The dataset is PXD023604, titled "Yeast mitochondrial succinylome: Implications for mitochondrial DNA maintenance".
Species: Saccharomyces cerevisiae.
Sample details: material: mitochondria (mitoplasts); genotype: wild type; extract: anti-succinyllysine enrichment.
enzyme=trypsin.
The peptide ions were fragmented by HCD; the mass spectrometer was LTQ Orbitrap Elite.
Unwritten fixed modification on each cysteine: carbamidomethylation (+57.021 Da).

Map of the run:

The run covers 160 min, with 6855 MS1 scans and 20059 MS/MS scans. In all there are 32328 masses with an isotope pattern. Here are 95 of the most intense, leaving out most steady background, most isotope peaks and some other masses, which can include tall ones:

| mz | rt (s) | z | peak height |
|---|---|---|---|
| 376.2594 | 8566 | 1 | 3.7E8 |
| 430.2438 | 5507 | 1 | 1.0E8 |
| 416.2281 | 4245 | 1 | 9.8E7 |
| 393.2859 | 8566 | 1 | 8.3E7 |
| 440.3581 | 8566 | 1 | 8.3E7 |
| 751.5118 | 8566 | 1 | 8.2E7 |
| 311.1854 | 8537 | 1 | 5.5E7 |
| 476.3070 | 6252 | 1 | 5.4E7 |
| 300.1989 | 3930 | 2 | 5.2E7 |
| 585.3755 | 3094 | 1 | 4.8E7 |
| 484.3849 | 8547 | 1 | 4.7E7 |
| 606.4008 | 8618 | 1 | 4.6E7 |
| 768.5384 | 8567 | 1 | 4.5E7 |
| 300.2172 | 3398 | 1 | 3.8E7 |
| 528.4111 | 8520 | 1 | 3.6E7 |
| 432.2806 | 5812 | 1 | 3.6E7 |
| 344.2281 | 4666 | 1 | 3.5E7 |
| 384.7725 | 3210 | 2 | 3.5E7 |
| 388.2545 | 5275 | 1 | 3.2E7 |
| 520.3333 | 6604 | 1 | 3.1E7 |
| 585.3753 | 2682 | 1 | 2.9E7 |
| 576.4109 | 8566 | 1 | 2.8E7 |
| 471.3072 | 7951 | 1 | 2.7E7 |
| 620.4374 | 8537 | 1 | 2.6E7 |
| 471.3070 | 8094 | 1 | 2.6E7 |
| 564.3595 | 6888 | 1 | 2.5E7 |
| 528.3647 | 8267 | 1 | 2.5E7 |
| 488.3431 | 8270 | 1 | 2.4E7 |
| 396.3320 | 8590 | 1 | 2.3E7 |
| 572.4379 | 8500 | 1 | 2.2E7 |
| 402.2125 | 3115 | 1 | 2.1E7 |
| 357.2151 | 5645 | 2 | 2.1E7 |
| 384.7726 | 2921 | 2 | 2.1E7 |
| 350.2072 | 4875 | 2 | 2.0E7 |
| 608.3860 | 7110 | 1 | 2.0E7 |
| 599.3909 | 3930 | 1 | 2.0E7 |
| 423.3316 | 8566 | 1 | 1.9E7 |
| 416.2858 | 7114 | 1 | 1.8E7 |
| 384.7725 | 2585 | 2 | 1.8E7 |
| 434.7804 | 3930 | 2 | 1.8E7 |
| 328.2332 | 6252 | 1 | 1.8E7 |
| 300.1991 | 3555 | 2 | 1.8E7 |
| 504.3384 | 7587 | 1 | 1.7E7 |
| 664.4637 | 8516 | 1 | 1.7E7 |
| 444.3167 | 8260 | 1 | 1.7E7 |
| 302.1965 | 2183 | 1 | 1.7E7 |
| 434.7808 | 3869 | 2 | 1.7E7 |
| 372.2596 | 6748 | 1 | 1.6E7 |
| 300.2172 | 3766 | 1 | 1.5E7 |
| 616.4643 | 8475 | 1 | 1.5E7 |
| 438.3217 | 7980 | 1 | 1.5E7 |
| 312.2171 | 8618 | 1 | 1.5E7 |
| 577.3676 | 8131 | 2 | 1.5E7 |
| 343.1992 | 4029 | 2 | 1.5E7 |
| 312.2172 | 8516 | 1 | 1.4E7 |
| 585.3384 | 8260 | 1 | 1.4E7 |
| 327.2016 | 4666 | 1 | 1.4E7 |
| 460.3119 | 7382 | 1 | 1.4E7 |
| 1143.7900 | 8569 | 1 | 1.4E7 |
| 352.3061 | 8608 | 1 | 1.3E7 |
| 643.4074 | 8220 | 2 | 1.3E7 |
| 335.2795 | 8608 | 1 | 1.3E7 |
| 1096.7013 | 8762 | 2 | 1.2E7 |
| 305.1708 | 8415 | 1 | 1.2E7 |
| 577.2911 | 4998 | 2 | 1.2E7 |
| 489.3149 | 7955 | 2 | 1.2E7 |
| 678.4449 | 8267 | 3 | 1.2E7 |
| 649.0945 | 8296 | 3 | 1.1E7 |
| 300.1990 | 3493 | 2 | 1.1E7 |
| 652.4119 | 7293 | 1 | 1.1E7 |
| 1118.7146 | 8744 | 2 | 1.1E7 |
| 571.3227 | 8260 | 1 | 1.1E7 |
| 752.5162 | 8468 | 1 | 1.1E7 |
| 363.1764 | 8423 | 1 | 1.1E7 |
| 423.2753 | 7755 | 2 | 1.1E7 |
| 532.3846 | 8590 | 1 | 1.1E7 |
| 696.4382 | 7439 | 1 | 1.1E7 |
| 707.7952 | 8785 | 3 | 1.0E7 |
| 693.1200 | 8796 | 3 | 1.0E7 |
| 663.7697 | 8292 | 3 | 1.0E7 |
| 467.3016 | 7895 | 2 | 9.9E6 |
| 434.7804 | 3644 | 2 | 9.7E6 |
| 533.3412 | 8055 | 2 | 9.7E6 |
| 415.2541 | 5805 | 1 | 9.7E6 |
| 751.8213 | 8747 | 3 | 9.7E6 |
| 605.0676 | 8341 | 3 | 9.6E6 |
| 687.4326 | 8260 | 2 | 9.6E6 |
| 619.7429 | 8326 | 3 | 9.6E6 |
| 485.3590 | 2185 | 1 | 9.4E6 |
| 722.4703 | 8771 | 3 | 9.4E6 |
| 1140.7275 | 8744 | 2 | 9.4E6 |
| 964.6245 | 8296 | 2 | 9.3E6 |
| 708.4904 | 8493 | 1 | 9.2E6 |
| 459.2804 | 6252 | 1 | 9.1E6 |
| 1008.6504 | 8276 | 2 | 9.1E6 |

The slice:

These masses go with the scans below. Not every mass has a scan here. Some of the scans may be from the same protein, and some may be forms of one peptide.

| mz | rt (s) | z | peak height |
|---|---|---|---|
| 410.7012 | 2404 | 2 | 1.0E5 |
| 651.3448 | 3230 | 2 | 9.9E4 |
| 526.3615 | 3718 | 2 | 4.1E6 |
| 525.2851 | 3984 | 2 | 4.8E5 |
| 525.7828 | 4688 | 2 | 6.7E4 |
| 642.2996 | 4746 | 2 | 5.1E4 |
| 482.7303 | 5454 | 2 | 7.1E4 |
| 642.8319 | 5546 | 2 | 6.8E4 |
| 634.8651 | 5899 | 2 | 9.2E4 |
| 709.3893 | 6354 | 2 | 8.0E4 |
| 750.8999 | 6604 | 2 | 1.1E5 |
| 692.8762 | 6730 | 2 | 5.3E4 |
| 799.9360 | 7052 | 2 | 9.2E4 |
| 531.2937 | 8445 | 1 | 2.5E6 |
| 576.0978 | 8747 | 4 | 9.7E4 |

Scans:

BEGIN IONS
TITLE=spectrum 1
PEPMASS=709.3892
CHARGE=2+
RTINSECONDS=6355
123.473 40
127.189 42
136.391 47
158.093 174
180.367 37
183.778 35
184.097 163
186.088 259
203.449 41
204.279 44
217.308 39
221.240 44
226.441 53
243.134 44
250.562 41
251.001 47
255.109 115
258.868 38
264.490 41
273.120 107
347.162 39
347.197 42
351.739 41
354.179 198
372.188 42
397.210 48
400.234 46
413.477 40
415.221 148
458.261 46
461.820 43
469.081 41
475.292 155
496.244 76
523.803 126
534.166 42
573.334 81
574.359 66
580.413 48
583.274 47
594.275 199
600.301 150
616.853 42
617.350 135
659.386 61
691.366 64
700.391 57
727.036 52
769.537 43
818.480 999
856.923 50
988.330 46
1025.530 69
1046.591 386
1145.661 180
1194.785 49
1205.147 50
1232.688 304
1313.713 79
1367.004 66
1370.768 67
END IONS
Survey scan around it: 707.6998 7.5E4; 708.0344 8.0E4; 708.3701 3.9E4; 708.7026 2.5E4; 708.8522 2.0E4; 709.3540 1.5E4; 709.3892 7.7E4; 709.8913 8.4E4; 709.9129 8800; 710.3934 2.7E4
Assignments:
ion	m/z
y4	475.292
y5	574.359
y7	818.480
y8	1046.591
y8^2	523.803
y9	1145.661
y9^2	573.334
y10	1232.688
y10^2	616.853
b2	186.088
b3	273.120
b4	372.188
b5	600.301
y4-NH3	458.261
b3-H2O	255.109
b4-H2O	354.179
b5-NH3	583.274
a2	158.093
precursor-H2O^2	700.391
int(SVK[Succinyl]-H2O)	397.210
int(SVK[Succinyl])	415.221
Proposed peptides:
1) NASVK[Succinyl]PFVTLNK	secure, 99%

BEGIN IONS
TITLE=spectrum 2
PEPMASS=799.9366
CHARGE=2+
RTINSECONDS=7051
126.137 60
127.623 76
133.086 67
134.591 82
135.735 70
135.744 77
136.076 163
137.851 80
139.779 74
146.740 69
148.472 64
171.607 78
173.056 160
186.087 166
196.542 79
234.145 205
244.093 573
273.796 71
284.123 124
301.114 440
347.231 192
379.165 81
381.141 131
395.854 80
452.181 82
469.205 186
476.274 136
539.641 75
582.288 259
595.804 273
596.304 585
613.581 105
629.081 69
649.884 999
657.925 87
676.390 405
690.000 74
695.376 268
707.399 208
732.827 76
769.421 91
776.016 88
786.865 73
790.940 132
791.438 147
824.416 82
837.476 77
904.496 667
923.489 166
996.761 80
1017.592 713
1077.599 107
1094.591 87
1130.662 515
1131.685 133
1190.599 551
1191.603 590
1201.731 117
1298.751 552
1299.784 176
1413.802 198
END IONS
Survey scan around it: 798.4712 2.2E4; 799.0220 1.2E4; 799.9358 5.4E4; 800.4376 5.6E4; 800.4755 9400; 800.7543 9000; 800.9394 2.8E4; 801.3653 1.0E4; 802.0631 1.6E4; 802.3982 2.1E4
Assignments:
ion	m/z
y2	234.145
y3	347.231
y4	476.274
y6	676.390
y7	904.496
y8	1017.592
y9	1130.662
y11	1298.751
y11^2	649.884
y12	1413.802
y12^2	707.399
b2	186.087
b3	301.114
b5	469.205
b6	582.288
b7	695.376
b8	923.489
b4-NH3	381.141
b5-NH3	452.181
precursor-H2O^2	790.940
int(DPA)	284.123
precursor-H2O^2+i	791.438
Proposed peptides:
1) ANDPALLK[Succinyl]SIELSK	secure, 99%

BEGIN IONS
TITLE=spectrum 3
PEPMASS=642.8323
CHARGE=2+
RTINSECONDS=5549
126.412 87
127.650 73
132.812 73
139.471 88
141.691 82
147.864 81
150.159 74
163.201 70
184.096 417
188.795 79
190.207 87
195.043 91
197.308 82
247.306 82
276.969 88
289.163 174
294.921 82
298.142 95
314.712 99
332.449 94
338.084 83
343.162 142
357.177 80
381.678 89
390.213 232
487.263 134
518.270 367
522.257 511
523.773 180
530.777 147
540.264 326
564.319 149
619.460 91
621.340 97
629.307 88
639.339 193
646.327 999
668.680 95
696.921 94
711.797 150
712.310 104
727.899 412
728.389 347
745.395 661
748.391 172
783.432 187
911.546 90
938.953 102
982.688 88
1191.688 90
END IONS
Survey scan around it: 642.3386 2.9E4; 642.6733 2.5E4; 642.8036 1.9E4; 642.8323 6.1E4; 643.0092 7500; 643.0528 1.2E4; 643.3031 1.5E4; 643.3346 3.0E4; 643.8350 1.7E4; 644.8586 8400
Assignments:
ion	m/z
y3	289.163
y4	390.213
y5	518.270
y6	646.327
y7	745.395
y8^2	487.263
y9^2	530.777
b4	540.264
b5	639.339
y6-NH3	629.307
b4-H2O	522.257
Proposed peptides:
1) [Gln->pyro-Glu]-QLSK[Succinyl]VQQTGGR	secure, 99%

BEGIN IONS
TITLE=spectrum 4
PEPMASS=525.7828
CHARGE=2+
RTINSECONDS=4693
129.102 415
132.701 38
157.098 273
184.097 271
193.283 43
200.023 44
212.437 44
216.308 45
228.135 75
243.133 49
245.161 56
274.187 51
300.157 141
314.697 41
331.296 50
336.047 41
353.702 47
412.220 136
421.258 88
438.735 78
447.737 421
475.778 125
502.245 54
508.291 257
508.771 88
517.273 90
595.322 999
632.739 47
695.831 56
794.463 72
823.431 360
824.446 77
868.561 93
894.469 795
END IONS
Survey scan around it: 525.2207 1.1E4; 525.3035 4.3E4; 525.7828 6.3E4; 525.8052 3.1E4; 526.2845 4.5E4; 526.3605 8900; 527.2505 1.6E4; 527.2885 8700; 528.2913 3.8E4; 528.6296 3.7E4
Assignments:
ion	m/z
y2	274.187
y3	421.258
y4	508.291
y5	595.322
y6	823.431
y6^2	412.220
y7	894.469
y7^2	447.737
b2	157.098
b3	228.135
b8^2	438.735
a2	129.102
precursor-NH3^2	517.273
int(AK[Succinyl])	300.157
Proposed peptides:
1) GVAK[Succinyl]SSFVR	secure, 99%

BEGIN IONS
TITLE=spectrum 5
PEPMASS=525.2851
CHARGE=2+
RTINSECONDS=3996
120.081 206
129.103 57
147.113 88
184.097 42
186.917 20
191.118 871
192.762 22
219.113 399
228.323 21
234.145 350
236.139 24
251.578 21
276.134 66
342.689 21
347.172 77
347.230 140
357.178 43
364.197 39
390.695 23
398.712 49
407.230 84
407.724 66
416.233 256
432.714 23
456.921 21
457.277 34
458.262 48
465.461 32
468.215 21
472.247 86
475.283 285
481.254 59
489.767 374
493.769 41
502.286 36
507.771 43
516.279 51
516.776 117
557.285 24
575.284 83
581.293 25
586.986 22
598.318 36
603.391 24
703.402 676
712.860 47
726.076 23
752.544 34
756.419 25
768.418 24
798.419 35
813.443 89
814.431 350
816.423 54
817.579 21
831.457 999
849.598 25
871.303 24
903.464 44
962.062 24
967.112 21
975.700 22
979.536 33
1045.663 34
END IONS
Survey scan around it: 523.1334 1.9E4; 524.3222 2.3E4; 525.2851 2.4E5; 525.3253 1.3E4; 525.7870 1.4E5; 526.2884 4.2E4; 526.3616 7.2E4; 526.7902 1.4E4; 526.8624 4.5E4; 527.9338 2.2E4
Assignments:
ion	m/z
y1	147.113
y2	234.145
y3	347.230
y4	475.283
y5	703.402
y6	831.457
y6^2	416.233
y7^2	489.767
b2	219.113
b3	347.172
b4	575.284
b6	816.423
b7	903.464
y1-H2O	129.103
y4-H2O	457.277
y4-NH3	458.262
y6-H2O	813.443
y6-NH3	814.431
y6-H2O^2	407.230
y6-NH3^2	407.724
y7-NH3^2	481.254
b6-H2O	798.419
a2	191.118
precursor-H2O^2	516.279
precursor-NH3^2	516.776
int(FQ)	276.134
int(QK[Succinyl])	357.178
int(QK[Succinyl]QL)	598.318
imm F	120.081
Proposed peptides:
1) AFQK[Succinyl]QLSK	secure, 99%

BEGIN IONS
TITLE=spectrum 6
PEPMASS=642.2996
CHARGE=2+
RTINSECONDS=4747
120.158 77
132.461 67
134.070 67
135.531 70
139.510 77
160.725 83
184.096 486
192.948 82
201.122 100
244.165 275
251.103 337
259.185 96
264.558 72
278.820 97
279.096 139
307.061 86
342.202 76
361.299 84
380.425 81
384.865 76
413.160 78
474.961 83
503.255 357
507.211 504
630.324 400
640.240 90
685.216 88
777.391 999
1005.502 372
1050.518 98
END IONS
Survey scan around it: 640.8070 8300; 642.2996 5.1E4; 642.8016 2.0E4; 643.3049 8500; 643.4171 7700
Assignments:
ion	m/z
y2	244.165
y6	630.324
y7	777.391
y8	1005.502
y8^2	503.255
b2	279.096
b3	507.211
a2	251.103
Proposed peptides:
1) DYK[Succinyl]FSNANPK	probable, 90%

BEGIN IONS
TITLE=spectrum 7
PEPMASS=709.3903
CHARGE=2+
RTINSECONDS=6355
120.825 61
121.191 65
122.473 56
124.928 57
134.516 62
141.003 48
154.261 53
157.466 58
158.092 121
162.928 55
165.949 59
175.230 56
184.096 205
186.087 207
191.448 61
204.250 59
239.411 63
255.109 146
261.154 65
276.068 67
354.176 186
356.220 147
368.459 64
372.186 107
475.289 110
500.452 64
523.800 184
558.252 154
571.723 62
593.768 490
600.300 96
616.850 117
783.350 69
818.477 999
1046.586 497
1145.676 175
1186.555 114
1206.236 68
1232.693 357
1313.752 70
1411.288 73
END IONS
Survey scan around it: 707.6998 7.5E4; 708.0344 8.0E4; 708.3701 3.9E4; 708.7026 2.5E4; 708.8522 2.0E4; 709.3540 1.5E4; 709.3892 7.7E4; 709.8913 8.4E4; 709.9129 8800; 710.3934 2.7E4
The same precursor as scan 1 and at about the same time. Recurring here: that scan's b4, b5, y4, y7, y8, y8^2, y10 and y10^2.
Assignments:
ion	m/z
y2	261.154
y4	475.289
y7	818.477
y8	1046.586
y8^2	523.800
y10	1232.693
y10^2	616.850
b2	186.087
b4	372.186
b5	600.300
b3-H2O	255.109
b4-H2O	354.176
a2	158.092
Proposed peptides:
1) NASVK[Succinyl]PFVTLNK	secure, 99%

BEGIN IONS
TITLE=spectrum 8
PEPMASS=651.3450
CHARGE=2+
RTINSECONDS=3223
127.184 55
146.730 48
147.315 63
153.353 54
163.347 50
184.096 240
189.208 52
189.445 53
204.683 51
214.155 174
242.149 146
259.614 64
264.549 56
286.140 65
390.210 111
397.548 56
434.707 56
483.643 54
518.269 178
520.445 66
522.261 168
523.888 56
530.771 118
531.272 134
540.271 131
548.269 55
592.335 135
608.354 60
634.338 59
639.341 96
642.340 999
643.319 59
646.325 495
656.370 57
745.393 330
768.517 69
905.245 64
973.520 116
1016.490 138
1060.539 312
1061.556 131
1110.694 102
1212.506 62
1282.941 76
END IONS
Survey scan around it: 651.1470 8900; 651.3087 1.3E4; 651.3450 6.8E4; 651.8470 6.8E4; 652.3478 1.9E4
Against scan 3, this peptide measures about 17.03 Da heavier. Recurring here: that scan's y4, y5, y6, y7 and y9^2. Shifted by that mass: scan 3's b5 to 656.370.
Assignments:
ion	m/z
y4	390.210
y5	518.269
y6	646.325
y7	745.393
y8	973.520
y9	1060.539
y9^2	530.771
b2	242.149
b5	656.370
y9-NH3^2	522.261
b4-NH3	540.271
b5-NH3	639.341
a2	214.155
precursor-H2O^2	642.340
y9^2+i	531.272
Proposed peptides:
1) QLSK[Succinyl]VQQTGGR	secure, 99%

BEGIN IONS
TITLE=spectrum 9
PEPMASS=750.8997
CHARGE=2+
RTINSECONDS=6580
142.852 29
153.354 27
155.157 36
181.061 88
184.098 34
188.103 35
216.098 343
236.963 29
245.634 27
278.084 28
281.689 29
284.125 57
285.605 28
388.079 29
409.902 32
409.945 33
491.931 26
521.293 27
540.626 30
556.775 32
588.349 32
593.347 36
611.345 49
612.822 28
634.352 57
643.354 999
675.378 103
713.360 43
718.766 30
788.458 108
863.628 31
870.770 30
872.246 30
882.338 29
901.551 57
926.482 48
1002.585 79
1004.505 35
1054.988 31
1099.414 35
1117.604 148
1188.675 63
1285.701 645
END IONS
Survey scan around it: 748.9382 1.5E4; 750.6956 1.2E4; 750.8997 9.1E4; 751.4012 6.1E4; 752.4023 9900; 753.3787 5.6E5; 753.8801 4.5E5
Assignments:
ion	m/z
y5	675.378
y6	788.458
y11	1285.701
y11^2	643.354
b2	216.098
b7	713.360
y11-H2O^2	634.352
a2	188.103
Proposed peptides:
1) SQAESLPIVSNKK[Succinyl]	uncertain, 40%

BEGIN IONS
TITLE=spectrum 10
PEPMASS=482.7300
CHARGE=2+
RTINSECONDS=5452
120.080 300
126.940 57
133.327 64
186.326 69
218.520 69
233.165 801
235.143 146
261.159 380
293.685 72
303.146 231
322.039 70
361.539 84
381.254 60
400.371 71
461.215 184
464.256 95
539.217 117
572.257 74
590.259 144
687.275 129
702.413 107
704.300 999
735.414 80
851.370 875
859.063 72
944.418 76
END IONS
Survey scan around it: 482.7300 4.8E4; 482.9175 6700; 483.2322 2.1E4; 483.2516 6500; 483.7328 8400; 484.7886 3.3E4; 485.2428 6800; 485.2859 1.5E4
Assignments:
ion	m/z
y2	303.146
y4	461.215
y5	590.259
y6	704.300
y7	851.370
b2	261.159
y6-NH3	687.275
a2	233.165
imm F	120.080
Proposed peptides:
1) IFNEGTHF	secure, 99%

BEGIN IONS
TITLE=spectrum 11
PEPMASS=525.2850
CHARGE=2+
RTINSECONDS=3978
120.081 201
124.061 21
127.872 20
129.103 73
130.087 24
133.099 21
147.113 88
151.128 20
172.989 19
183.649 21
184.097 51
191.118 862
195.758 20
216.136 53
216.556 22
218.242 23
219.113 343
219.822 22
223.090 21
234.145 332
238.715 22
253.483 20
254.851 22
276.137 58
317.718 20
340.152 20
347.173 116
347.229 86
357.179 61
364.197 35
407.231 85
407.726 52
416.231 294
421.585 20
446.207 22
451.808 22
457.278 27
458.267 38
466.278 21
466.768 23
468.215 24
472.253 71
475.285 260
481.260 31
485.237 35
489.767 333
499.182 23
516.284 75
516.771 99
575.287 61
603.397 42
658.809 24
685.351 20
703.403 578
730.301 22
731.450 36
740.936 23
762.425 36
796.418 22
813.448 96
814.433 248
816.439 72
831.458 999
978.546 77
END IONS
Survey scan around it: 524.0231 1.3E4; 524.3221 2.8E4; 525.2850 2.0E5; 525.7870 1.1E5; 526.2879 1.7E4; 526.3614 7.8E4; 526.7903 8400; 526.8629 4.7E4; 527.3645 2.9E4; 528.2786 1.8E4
Same precursor as scan 5 and at about the same time. The peaks in common include scan 5's y1, y2, y3, y4, y5, y6, y6^2 and y7^2.
Assignments:
ion	m/z
y1	147.113
y2	234.145
y3	347.229
y4	475.285
y5	703.403
y6	831.458
y6^2	416.231
y7^2	489.767
b2	219.113
b3	347.173
b4	575.287
y1-H2O	129.103
y1-NH3	130.087
y2-H2O	216.136
y4-H2O	457.278
y4-NH3	458.267
y6-H2O	813.448
y6-NH3	814.433
y6-H2O^2	407.231
y6-NH3^2	407.726
y7-NH3^2	481.260
a2	191.118
precursor-H2O^2	516.284
precursor-NH3^2	516.771
int(FQ)	276.137
int(QK[Succinyl])	357.179
int(QK[Succinyl]Q)	485.237
imm F	120.081
Proposed peptides:
1) AFQK[Succinyl]QLSK	secure, 99%

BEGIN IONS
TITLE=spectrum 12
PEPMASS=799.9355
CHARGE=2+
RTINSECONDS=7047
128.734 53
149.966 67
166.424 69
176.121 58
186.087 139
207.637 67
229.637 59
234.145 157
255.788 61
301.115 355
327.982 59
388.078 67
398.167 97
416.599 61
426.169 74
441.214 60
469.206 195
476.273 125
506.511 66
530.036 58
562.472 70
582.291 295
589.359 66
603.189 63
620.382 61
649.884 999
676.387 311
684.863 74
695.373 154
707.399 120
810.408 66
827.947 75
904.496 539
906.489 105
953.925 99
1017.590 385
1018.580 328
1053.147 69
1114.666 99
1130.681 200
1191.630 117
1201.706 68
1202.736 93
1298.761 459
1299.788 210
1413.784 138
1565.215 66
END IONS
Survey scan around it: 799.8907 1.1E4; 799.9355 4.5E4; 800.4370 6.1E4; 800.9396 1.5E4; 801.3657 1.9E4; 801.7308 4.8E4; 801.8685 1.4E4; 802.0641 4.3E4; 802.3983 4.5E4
Same precursor as scan 2 and at about the same time. Shared peaks include scan 2's y6, y7, y8, y9, y11, y11^2, y12 and y12^2.
Assignments:
ion	m/z
y2	234.145
y4	476.273
y5	589.359
y6	676.387
y7	904.496
y8	1017.590
y9	1130.681
y10	1201.706
y11	1298.761
y11^2	649.884
y12	1413.784
y12^2	707.399
b2	186.087
b3	301.115
b4	398.167
b5	469.206
b6	582.291
b7	695.373
a5	441.214
Proposed peptides:
1) ANDPALLK[Succinyl]SIELSK	secure, 99%

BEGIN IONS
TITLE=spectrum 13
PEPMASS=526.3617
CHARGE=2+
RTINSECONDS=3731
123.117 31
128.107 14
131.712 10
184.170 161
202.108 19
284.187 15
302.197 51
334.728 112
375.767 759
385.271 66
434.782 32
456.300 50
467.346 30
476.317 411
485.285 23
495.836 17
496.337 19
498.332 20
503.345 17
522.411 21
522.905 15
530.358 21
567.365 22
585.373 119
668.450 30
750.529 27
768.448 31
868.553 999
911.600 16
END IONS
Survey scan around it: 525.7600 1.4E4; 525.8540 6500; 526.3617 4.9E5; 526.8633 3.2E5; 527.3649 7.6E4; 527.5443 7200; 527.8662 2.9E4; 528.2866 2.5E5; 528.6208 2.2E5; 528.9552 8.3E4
Assignments: nothing assigned
Proposed peptides: unidentified

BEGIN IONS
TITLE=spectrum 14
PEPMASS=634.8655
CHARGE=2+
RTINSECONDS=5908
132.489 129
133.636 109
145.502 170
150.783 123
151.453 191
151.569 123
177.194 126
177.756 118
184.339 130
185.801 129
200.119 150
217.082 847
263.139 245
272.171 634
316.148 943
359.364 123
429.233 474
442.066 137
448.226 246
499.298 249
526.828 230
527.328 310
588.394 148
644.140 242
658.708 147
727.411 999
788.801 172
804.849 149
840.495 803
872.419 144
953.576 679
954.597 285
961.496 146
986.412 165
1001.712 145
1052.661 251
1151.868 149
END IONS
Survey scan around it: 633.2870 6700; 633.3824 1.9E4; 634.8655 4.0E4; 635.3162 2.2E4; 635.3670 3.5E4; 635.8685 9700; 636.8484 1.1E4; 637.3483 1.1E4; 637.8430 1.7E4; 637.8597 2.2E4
Assignments:
ion	m/z
y2	272.171
y4	499.298
y5	727.411
y6	840.495
y7	953.576
y8^2	526.828
b2	217.082
b3	316.148
b4	429.233
Proposed peptides:
1) SEVLIK[Succinyl]QVPR	probable, 90%

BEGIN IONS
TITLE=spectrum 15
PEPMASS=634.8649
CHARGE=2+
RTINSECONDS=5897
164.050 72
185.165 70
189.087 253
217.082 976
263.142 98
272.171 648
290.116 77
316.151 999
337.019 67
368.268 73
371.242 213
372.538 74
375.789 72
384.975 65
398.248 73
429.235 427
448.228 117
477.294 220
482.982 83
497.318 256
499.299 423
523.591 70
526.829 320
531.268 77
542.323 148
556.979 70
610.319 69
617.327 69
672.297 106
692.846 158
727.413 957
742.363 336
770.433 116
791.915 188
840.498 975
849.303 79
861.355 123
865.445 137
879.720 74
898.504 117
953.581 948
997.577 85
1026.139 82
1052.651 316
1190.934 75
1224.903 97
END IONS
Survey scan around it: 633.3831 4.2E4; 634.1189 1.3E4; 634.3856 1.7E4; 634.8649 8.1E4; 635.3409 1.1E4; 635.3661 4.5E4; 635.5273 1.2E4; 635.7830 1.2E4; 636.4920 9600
Same precursor as scan 14 and at about the same time. The peaks in common include that scan's b3, b4, y2, y4, y5, y6, y7 and y8^2.
Assignments:
ion	m/z
y2	272.171
y3	371.242
y4	499.299
y5	727.413
y6	840.498
y7	953.581
y7^2	477.294
y8	1052.651
y8^2	526.829
b2	217.082
b3	316.151
b4	429.235
b5	542.323
b6	770.433
a2	189.087
Proposed peptides:
1) SEVLIK[Succinyl]QVPR	probable, 90%

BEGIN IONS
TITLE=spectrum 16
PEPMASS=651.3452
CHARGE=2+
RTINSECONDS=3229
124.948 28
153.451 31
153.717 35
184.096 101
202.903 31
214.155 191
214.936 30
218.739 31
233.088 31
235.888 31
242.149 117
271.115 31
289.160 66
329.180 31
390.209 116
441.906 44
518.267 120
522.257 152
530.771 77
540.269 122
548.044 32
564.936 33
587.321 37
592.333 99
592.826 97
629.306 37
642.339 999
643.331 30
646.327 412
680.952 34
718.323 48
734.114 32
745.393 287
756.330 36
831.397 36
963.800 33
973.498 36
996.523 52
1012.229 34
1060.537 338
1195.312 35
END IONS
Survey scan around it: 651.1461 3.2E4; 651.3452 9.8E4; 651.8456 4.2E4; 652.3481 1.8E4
The same precursor as scan 8 and at about the same time. The peaks in common include that scan's b2, y4, y5, y6, y7, y8, y9 and y9^2.
Assignments:
ion	m/z
y3	289.160
y4	390.209
y5	518.267
y6	646.327
y7	745.393
y8	973.498
y9	1060.537
y9^2	530.771
b2	242.149
b3	329.180
y9-NH3^2	522.257
b4-NH3	540.269
a2	214.155
precursor-H2O^2	642.339
Proposed peptides:
1) QLSK[Succinyl]VQQTGGR	secure, 99%

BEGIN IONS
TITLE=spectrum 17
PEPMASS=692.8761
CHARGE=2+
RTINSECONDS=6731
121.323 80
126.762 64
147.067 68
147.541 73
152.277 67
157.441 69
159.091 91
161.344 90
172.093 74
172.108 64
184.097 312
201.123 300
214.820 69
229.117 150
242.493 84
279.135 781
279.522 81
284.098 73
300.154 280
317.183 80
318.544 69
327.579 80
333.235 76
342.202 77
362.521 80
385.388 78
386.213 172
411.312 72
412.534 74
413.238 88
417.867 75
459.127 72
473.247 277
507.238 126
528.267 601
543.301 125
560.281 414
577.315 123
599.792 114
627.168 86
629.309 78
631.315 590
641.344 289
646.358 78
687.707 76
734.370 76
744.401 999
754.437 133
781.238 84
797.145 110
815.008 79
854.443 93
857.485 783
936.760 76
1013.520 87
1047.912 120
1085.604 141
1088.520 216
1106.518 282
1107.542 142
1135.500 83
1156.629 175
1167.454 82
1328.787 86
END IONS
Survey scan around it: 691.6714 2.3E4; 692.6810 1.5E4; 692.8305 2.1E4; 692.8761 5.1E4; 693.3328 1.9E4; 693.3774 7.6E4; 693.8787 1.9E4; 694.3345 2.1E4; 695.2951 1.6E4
Assignments:
ion	m/z
y3	386.213
y4	473.247
y5	560.281
y6	631.315
y7	744.401
y8	857.485
y9	1085.604
y9^2	543.301
y10	1156.629
b2	229.117
b3	300.154
b4	528.267
b5	641.344
b6	754.437
b7^2	413.238
a2	201.123
int(K[Succinyl]I)	342.202
Proposed peptides:
1) DIAK[Succinyl]ILASSPNR	secure, 99%

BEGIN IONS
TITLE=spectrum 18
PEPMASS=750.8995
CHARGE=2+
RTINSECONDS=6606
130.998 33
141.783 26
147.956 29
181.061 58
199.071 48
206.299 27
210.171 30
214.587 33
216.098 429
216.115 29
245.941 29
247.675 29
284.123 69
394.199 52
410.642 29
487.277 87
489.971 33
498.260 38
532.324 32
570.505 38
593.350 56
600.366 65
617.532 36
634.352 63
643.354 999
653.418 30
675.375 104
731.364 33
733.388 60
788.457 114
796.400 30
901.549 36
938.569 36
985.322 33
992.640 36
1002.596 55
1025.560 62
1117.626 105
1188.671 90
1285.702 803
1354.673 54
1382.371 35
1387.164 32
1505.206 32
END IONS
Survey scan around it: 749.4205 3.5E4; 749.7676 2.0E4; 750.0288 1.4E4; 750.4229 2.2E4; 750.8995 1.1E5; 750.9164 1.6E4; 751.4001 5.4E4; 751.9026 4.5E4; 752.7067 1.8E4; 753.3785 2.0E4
Assignments:
ion	m/z
y5	675.375
y6	788.457
y11	1285.702
y11^2	643.354
b2	216.098
y11-H2O^2	634.352
b2-NH3	199.071
Proposed peptides:
1) SQAESLPIVSNKK[Succinyl]	uncertain, 50%

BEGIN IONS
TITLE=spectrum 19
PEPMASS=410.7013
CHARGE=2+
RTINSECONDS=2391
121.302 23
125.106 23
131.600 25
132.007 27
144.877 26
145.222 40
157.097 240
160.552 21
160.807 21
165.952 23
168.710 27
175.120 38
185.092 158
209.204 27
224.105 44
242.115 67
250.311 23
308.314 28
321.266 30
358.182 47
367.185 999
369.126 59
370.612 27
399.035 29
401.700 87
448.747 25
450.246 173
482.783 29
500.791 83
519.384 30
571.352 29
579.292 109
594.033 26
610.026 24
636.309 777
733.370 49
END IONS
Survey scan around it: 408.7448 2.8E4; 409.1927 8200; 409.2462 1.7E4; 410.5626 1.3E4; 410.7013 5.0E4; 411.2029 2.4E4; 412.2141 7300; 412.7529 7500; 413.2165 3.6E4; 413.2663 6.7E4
Assignments:
ion	m/z
y1	175.120
y3	450.246
y4	579.292
y5	636.309
y6	733.370
y6^2	367.185
b2	185.092
b3	242.115
y6-H2O^2	358.182
b3-H2O	224.105
a2	157.097
precursor-H2O^2	401.700
Proposed peptides:
1) SPGEFQR	secure, 99%

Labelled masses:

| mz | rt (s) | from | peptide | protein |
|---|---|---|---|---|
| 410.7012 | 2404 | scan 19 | SPGEFQR | PHB2 |
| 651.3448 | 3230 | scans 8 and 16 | QLSK[Succinyl]VQQTGGR | PHB2 |
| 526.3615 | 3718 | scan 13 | unassigned | - |
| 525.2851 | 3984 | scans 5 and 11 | AFQK[Succinyl]QLSK | PHB2 |
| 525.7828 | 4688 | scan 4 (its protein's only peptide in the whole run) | GVAK[Succinyl]SSFVR | YBR230W-A (rests on one peptide) |
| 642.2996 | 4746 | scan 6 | DYK[Succinyl]FSNANPK | RSM23 |
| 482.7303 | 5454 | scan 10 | IFNEGTHF | PHB2 |
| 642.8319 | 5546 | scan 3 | [Gln->pyro-Glu]-QLSK[Succinyl]VQQTGGR | PHB2 |
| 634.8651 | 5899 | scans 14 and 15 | SEVLIK[Succinyl]QVPR | RPL1A |
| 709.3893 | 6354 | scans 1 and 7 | NASVK[Succinyl]PFVTLNK | RSM23 |
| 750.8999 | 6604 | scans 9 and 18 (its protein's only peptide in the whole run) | SQAESLPIVSNKK[Succinyl] (uncertain) | RPA43, if the peptide is right (rests on one peptide) |
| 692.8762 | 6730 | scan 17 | DIAK[Succinyl]ILASSPNR | PHB2 |
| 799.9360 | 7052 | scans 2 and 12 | ANDPALLK[Succinyl]SIELSK | RSM23 |
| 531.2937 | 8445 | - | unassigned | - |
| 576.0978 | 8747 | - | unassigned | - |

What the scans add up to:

- Scans 1, 2, 6, 7 and 12: 3 peptides of Small ribosomal subunit protein mS29 (RSM23, Q01163). These scans cover residues 215-250 of its 450 residues.
- Scans 3, 5, 8, 10, 11, 16, 17 and 19: 5 peptides of Prohibitin-2 (PHB2, P50085). These scans cover residues 4-10, 14-28, 80-87 and 276-287 of its 310 residues.